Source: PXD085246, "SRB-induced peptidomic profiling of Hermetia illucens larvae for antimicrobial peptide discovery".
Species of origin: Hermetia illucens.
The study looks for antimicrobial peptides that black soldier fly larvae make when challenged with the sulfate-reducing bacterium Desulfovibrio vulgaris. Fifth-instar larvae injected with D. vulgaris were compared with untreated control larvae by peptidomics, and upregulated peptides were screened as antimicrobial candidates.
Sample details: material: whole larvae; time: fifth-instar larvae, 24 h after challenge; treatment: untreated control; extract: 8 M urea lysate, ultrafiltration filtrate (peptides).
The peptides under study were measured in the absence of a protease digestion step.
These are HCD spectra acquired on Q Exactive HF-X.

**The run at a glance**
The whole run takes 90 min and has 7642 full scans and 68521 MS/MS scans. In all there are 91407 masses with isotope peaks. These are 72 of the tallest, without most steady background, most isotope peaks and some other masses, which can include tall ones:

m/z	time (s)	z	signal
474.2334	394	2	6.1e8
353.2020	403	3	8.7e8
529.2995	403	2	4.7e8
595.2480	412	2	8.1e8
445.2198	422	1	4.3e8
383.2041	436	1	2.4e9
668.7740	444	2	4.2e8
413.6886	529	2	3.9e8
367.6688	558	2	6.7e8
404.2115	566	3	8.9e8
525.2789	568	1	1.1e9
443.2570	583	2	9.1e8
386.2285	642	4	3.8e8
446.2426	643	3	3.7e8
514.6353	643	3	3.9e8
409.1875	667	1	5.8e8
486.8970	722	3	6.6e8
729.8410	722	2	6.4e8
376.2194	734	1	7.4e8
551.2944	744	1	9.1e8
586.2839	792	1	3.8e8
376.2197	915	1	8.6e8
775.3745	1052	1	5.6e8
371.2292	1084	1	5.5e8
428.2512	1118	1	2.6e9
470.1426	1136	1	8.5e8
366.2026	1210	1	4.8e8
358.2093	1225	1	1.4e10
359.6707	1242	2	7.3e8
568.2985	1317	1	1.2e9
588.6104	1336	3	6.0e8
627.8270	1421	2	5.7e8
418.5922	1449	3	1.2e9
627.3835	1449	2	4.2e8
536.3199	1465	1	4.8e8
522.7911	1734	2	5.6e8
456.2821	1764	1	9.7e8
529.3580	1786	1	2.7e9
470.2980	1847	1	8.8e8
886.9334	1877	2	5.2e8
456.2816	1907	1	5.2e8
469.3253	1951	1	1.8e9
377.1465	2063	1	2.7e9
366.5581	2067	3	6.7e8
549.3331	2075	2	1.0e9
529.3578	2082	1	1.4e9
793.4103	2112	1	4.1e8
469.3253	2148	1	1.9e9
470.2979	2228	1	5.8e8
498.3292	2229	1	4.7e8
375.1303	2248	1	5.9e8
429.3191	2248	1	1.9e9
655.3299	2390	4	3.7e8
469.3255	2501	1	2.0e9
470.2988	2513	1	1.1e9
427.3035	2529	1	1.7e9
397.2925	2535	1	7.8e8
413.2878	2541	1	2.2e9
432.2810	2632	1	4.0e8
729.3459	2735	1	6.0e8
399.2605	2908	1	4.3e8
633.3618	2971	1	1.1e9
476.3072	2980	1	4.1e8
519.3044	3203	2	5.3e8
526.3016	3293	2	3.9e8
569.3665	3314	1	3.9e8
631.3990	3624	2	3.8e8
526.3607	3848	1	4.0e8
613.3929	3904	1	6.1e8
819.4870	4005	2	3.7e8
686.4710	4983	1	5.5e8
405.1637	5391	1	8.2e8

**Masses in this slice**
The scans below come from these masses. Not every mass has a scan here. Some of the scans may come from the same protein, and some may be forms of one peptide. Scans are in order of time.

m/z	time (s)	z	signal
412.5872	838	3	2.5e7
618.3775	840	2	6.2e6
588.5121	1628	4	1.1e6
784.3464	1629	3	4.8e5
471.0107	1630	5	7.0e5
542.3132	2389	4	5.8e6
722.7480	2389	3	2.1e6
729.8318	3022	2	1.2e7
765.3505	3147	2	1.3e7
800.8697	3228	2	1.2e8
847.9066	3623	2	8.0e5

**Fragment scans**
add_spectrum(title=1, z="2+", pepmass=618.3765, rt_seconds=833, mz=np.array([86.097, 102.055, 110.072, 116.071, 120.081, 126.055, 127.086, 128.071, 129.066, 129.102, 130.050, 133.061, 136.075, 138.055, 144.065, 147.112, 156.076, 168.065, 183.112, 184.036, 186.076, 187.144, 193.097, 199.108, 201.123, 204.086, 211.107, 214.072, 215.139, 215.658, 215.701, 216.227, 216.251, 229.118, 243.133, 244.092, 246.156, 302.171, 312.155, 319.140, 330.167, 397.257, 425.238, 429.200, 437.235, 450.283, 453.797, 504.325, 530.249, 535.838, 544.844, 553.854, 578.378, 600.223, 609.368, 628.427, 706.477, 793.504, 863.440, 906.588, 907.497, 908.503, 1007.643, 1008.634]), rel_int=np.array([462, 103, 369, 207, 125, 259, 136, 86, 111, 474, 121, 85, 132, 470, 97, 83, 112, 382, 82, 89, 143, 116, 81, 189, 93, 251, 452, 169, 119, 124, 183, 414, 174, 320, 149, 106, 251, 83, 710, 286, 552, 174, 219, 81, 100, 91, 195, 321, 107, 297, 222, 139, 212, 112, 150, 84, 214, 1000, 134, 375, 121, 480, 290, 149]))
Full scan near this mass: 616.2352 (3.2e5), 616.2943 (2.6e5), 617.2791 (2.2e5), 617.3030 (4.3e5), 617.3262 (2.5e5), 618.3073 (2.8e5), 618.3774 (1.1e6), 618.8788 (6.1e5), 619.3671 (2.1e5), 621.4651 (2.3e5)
Annotated peaks: 86.097 -> immonium L/I; 102.055 -> a1; 120.081 -> immonium F; 130.050 -> b1; 187.144 -> int. TI-28; 201.123 -> a2; 211.107 -> b2-18; 215.139 -> int. TI; 229.118 -> b2; 302.171 -> a3; 312.155 -> b3-18; 330.167 -> b3; 397.257 -> y6^2+; 425.238 -> b4-18; 450.283 -> y3; 453.797 -> y7^2+; 504.325 -> y8^2+; 535.838 -> b9^2+; 544.844 -> y9-18^2+; 553.854 -> y9^2+; 578.378 -> y4; 609.368 -> p-18^2+; 706.477 -> y5; 793.504 -> y6; 906.588 -> y7; 1007.643 -> y8
Likeliest peptide: (ac)-SVTISKKRKF
Est. probability: 0.99
Source protein: 40S ribosomal protein S3 (HERILL_LOCUS14268, A0A7R8V575)

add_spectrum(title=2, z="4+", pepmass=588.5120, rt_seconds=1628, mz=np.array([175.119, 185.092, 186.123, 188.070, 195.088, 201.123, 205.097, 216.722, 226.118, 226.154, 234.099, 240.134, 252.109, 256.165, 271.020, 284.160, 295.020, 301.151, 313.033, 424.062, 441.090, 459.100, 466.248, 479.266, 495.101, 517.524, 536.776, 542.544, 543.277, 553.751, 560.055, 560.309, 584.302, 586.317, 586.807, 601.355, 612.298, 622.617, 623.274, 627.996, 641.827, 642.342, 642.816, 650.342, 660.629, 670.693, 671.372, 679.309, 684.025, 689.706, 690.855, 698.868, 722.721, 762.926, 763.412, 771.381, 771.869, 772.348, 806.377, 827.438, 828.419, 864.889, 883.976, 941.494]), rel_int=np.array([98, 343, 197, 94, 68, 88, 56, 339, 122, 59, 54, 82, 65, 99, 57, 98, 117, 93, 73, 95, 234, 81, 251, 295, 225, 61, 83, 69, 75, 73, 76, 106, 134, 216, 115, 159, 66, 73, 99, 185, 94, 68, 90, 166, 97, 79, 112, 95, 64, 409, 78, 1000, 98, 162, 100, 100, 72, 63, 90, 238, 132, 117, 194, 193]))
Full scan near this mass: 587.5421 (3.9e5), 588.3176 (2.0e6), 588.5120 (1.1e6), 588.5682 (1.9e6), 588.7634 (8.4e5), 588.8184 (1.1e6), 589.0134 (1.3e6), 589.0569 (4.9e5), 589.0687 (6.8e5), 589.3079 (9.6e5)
Annotated peaks: 205.097 -> y1; 553.751 -> y10^2+; 612.298 -> y5; 622.617 -> y18^3+; 623.274 -> b7; 660.629 -> y20^3+; 679.309 -> y13^2+; 772.348 -> y14^2+; 806.377 -> y7; 864.889 -> y17^2+
Likeliest peptide: GGAWGGHGGAWGGHGGWGHGRGHW
Est. probability: 0.90
Source protein: Uncharacterized protein (HERILL_LOCUS12826, A0A7R8V096)

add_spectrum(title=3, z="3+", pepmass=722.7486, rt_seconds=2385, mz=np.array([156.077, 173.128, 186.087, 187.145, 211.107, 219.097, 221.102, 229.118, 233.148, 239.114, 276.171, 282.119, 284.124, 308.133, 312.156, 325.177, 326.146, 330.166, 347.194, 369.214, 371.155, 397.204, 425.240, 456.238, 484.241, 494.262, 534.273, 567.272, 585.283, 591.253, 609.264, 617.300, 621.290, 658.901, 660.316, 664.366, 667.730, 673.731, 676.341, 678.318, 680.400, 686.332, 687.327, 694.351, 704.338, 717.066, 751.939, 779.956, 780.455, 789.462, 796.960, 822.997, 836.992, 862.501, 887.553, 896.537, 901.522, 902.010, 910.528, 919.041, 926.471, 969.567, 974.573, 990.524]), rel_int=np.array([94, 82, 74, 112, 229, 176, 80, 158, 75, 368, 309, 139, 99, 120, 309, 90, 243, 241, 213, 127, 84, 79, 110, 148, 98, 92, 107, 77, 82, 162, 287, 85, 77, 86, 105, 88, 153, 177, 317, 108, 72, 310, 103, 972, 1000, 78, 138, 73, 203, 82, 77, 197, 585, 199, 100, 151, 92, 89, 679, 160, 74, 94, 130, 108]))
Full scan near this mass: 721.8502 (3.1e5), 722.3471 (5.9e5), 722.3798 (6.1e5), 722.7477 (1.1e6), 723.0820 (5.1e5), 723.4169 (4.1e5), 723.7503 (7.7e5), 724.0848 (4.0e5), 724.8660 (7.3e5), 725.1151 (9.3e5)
Against scan 1, the neutral mass is about 930.49 Da heavier. The peaks in common include scan 1's b2 and b3. Moved by the same mass, divided by the ion's charge: scan 1's y6^2+ to 862.501 (y15^2+ here), y7^2+ to 919.041 (y16^2+ here), y8^2+ to 969.567 (y17^2+ here).
Annotated peaks: 211.107 -> b2-18; 219.097 -> y2; 229.118 -> b2; 312.156 -> b3-18; 330.166 -> b3; 347.194 -> y3; 425.240 -> b4-18; 494.262 -> y4; 658.901 -> b11^2+; 664.366 -> y6; 717.066 -> p-17^3+; 751.939 -> b13^2+; 780.455 -> b14^2+; 836.992 -> b15^2+; 862.501 -> y15^2+; 901.522 -> b16-18^2+; 902.010 -> b16-17^2+; 910.528 -> b16^2+; 919.041 -> y16^2+; 969.567 -> y17^2+; 974.573 -> b17^2+
Likeliest peptide: (ac)-SVTISKKRKFVADGIFKAE
Est. probability: 0.99
Source protein: 40S ribosomal protein S3 (HERILL_LOCUS14268, A0A7R8V575)

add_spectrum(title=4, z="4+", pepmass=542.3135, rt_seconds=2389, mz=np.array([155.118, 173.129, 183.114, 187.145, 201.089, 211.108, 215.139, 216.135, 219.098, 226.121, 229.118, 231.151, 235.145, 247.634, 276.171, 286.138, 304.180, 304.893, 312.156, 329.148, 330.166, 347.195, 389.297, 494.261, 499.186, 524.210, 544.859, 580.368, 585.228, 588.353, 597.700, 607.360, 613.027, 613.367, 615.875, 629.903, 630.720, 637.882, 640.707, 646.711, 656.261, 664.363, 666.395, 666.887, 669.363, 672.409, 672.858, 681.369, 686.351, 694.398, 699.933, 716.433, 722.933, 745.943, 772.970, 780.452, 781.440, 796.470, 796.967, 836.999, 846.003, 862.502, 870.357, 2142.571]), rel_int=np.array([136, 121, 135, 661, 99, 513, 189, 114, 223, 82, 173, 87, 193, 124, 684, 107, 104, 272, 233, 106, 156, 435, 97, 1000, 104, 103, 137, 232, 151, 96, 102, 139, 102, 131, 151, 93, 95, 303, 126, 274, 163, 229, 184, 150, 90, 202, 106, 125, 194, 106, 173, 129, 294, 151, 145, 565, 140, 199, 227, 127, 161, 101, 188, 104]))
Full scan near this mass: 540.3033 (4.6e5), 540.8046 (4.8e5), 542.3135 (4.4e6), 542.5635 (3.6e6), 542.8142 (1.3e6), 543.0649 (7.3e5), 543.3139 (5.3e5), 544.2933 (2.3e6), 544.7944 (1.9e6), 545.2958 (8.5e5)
Same neutral mass as scan 3, in a different charge state and at about the same time. Shared peaks include that scan's b3, b14^2+, b15^2+, y2, y3, y4, y6 and y15^2+.
Annotated peaks: 201.089 -> y2-18; 211.108 -> b2-18; 219.098 -> y2; 229.118 -> b2; 247.634 -> y4^2+; 286.138 -> int. VAD; 304.180 -> y5^2+; 312.156 -> b3-18; 330.166 -> b3; 347.195 -> y3; 494.261 -> y4; 607.360 -> b16^3+; 613.027 -> y16^3+; 613.367 -> y16^3+ isotope; 646.711 -> y17^3+; 664.363 -> y6; 780.452 -> b14^2+; 836.999 -> b15^2+; 862.502 -> y15^2+
Likeliest peptide: (ac)-SVTISKKRKFVADGIFKAE
Est. probability: 0.90
Source protein: 40S ribosomal protein S3 (HERILL_LOCUS14268, A0A7R8V575)

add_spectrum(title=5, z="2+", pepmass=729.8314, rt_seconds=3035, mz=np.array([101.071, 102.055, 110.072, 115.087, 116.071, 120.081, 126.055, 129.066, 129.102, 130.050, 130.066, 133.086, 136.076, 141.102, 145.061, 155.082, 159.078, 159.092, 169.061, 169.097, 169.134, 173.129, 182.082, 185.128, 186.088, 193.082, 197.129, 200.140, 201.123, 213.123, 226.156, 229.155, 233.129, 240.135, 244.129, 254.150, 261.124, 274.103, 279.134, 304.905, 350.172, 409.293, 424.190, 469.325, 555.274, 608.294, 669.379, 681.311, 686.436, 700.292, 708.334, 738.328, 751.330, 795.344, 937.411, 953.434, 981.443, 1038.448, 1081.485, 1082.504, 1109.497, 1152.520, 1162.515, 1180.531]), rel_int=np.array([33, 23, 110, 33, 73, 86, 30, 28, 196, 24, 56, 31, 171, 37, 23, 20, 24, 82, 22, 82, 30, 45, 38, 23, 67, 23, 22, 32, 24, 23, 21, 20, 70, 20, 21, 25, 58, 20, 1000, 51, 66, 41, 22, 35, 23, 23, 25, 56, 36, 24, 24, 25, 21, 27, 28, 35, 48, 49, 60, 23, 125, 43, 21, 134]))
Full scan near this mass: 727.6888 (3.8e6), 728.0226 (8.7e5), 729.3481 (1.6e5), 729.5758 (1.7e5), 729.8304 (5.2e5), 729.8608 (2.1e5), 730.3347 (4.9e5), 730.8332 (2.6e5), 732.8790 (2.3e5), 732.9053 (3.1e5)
Annotated peaks: 101.071 -> int. GA-28; 110.072 -> immonium H; 129.066 -> int. GA; 129.102 -> a2; 136.076 -> immonium Y; 141.102 -> int. AP-28; 145.061 -> int. GS; 159.092 -> immonium W; 169.097 -> int. AP; 182.082 -> y1; 240.135 -> int. AAP; 244.129 -> b3; 261.124 -> y2-18; 279.134 -> y2; 350.172 -> y3; 681.311 -> b7; 738.328 -> b8; 795.344 -> b9; 953.434 -> a10; 981.443 -> b10; 1038.448 -> b11; 1109.497 -> b12; 1162.515 -> b13-18; 1180.531 -> b13
Likeliest peptide: VGSWGGHGGWGAAPY
Est. probability: 0.99
Source protein: Uncharacterized protein (HERILL_LOCUS12826, A0A7R8V096)

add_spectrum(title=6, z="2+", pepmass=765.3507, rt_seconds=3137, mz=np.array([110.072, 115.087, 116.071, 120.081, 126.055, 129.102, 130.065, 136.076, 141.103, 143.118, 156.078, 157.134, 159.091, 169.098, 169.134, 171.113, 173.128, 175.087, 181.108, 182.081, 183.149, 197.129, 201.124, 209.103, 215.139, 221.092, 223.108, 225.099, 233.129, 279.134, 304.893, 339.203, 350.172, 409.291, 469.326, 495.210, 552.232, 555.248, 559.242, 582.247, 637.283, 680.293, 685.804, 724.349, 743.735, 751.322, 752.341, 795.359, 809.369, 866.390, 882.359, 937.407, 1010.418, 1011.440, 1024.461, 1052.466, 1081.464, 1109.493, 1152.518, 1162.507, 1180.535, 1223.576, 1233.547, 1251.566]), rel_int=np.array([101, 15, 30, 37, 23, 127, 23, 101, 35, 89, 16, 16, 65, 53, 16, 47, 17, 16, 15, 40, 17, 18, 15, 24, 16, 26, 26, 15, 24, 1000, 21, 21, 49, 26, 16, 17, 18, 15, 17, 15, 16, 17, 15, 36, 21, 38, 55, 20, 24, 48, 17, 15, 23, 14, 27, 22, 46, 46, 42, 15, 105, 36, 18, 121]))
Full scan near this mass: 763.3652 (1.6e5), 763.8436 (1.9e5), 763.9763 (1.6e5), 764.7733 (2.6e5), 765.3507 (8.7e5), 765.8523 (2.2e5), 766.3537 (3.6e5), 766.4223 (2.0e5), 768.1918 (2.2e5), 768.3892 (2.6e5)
Relative to scan 5, the neutral mass is about 71.04 Da heavier. Shared peaks include that scan's y1, y2 and y3. Moved by the same mass: scan 5's b7 to 752.341 (b8 here), b8 to 809.369 (b9 here), b9 to 866.390 (b10 here), b10 to 1052.466 (b11 here), b11 to 1109.493 (b12 here).
Annotated peaks: 110.072 -> immonium H; 136.076 -> immonium Y; 141.103 -> int. AP-28; 143.118 -> a2; 159.091 -> immonium W; 169.098 -> int. AP; 171.113 -> b2; 182.081 -> y1; 279.134 -> y2; 350.172 -> y3; 555.248 -> b12^2+; 680.293 -> y14^2+; 724.349 -> a8; 752.341 -> b8; 809.369 -> b9; 866.390 -> b10; 1052.466 -> b11; 1109.493 -> b12; 1162.507 -> b13-18; 1180.535 -> b13; 1223.576 -> a14; 1233.547 -> b14-18; 1251.566 -> b14
Likeliest peptide: AVGSWGGHGGWGAAPY
Est. probability: 0.99
Source protein: Uncharacterized protein (HERILL_LOCUS12826, A0A7R8V096)

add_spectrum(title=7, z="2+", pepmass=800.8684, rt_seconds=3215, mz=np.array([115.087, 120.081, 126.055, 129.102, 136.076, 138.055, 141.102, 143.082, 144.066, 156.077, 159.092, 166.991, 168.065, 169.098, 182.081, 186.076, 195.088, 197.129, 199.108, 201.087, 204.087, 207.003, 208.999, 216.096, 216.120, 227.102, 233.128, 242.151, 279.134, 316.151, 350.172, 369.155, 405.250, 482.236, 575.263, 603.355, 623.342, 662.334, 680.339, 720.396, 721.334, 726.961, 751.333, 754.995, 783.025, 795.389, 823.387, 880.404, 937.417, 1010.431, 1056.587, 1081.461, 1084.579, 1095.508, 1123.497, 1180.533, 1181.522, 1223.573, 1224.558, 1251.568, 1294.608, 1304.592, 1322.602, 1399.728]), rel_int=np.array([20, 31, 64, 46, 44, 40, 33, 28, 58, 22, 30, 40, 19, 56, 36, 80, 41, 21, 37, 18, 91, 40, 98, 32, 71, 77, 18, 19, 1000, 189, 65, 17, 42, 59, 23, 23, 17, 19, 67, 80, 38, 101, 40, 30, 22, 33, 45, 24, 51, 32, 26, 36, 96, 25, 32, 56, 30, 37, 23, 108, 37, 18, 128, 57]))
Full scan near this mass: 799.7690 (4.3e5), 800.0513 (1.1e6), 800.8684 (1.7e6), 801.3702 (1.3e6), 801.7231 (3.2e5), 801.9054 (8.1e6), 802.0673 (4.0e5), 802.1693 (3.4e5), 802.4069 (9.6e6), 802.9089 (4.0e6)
Against scan 6, this peptide measures about 71.04 Da heavier. Shared peaks include scan 6's y1, y2 and y3. Shifted by that mass: that scan's b2 to 242.151 (b3 here), b8 to 823.387 (b9 here), b9 to 880.404 (b10 here), b12 to 1180.533 (b13 here), b13 to 1251.568 (b14 here).
Annotated peaks: 115.087 -> a2; 136.076 -> immonium Y; 141.102 -> int. AP-28; 143.082 -> b2; 159.092 -> immonium W; 169.098 -> int. AP; 182.081 -> y1; 195.088 -> int. GH; 242.151 -> b3; 279.134 -> y2; 350.172 -> y3; 721.334 -> y7; 795.389 -> a9; 823.387 -> b9; 880.404 -> b10; 1180.533 -> b13; 1223.573 -> a14; 1251.568 -> b14; 1294.608 -> a15; 1304.592 -> b15-18; 1322.602 -> b15
Likeliest peptide: AAVGSWGGHGGWGAAPY
Est. probability: 0.99
Source protein: Uncharacterized protein (HERILL_LOCUS12826, A0A7R8V096)

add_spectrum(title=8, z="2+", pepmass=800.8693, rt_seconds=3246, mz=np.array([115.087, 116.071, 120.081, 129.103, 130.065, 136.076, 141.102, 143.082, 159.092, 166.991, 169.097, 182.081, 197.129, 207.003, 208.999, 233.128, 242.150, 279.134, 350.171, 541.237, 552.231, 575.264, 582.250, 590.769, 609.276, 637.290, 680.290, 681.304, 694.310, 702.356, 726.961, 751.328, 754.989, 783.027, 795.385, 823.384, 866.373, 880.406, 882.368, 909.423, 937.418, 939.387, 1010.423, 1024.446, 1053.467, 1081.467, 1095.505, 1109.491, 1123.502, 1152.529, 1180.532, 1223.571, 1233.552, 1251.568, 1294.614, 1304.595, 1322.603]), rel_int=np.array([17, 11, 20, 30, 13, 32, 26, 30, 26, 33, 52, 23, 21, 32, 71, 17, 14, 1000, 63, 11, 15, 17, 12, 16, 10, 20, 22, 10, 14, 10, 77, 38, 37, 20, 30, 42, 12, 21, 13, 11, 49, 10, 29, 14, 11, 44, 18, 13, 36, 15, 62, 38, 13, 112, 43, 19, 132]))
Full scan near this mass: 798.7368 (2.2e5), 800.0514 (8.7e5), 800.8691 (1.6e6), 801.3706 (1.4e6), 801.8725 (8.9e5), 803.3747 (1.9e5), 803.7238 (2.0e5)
Same precursor as scan 7. The peaks in common include scan 7's b9, b10, b13, b14, b15, y1, y2 and y3.
Annotated peaks: 115.087 -> a2; 136.076 -> immonium Y; 141.102 -> int. AP-28; 143.082 -> b2; 159.092 -> immonium W; 169.097 -> int. AP; 182.081 -> y1; 242.150 -> b3; 279.134 -> y2; 350.171 -> y3; 590.769 -> b13^2+; 795.385 -> a9; 823.384 -> b9; 880.406 -> b10; 1095.505 -> a12; 1123.502 -> b12; 1152.529 -> a13; 1180.532 -> b13; 1223.571 -> a14; 1233.552 -> b14-18; 1251.568 -> b14; 1294.614 -> a15; 1304.595 -> b15-18; 1322.603 -> b15
Likeliest peptide: AAVGSWGGHGGWGAAPY
Est. probability: 0.99
Source protein: Uncharacterized protein (HERILL_LOCUS12826, A0A7R8V096)

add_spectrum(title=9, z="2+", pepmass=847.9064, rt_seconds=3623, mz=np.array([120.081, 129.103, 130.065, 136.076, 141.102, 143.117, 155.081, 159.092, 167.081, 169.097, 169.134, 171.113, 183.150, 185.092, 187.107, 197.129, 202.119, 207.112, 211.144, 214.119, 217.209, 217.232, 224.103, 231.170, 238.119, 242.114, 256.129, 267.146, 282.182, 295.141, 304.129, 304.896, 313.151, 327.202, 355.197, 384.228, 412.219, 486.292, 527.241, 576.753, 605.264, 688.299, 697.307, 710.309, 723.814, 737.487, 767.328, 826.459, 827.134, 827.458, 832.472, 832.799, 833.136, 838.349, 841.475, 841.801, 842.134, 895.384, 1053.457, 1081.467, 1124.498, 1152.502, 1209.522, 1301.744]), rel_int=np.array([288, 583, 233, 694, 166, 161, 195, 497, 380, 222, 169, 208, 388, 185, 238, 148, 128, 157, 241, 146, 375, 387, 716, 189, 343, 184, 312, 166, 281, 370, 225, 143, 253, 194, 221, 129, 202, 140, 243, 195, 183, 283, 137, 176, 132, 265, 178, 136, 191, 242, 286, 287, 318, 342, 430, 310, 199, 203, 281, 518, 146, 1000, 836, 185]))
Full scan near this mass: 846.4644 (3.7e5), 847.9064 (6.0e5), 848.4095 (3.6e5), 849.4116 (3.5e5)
Annotated peaks: 159.092 -> immonium W; 224.103 -> int. GPS-18; 231.170 -> y2; 238.119 -> int. PSA-18; 242.114 -> int. GPS; 256.129 -> int. PSA; 313.151 -> int. AGPS; 355.197 -> int. PSAV; 486.292 -> y5; 576.753 -> b13^2+; 605.264 -> b14^2+; 688.299 -> b16-18^2+; 697.307 -> b16^2+; 710.309 -> b8; 723.814 -> b17-18^2+; 767.328 -> b9; 838.349 -> b10; 895.384 -> b11; 1081.467 -> b12; 1124.498 -> a13; 1152.502 -> b13; 1209.522 -> b14
Likeliest peptide: AGSWGGHGGAGWAGPSAVL
Est. probability: 0.99
Source protein: Uncharacterized protein (HERILL_LOCUS12826, A0A7R8V096)

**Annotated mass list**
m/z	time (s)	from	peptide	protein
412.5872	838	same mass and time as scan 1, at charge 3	(ac)-SVTISKKRKF	40S ribosomal protein S3 (A0A7R8V575)
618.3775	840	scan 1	(ac)-SVTISKKRKF	40S ribosomal protein S3 (A0A7R8V575)
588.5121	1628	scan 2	GGAWGGHGGAWGGHGGWGHGRGHW	Uncharacterized protein (A0A7R8V096)
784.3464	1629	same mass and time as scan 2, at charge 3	GGAWGGHGGAWGGHGGWGHGRGHW	Uncharacterized protein (A0A7R8V096)
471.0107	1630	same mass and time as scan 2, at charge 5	GGAWGGHGGAWGGHGGWGHGRGHW	Uncharacterized protein (A0A7R8V096)
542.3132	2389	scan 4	(ac)-SVTISKKRKFVADGIFKAE	40S ribosomal protein S3 (A0A7R8V575)
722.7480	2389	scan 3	(ac)-SVTISKKRKFVADGIFKAE	40S ribosomal protein S3 (A0A7R8V575)
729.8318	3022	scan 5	VGSWGGHGGWGAAPY	Uncharacterized protein (A0A7R8V096)
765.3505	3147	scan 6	AVGSWGGHGGWGAAPY	Uncharacterized protein (A0A7R8V096)
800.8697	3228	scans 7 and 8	AAVGSWGGHGGWGAAPY	Uncharacterized protein (A0A7R8V096)
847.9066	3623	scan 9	AGSWGGHGGAGWAGPSAVL	Uncharacterized protein (A0A7R8V096)

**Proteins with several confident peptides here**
- Scans 1, 3 and 4: 2 peptides of 40S ribosomal protein S3 (HERILL_LOCUS14268, A0A7R8V575). These scans cover residues 2-20 of its 241 residues.
- Scans 2, 5, 6, 7, 8 and 9: 5 peptides of Uncharacterized protein (HERILL_LOCUS12826, A0A7R8V096). These scans cover residues 17-52 and 65-88 of its 88 residues.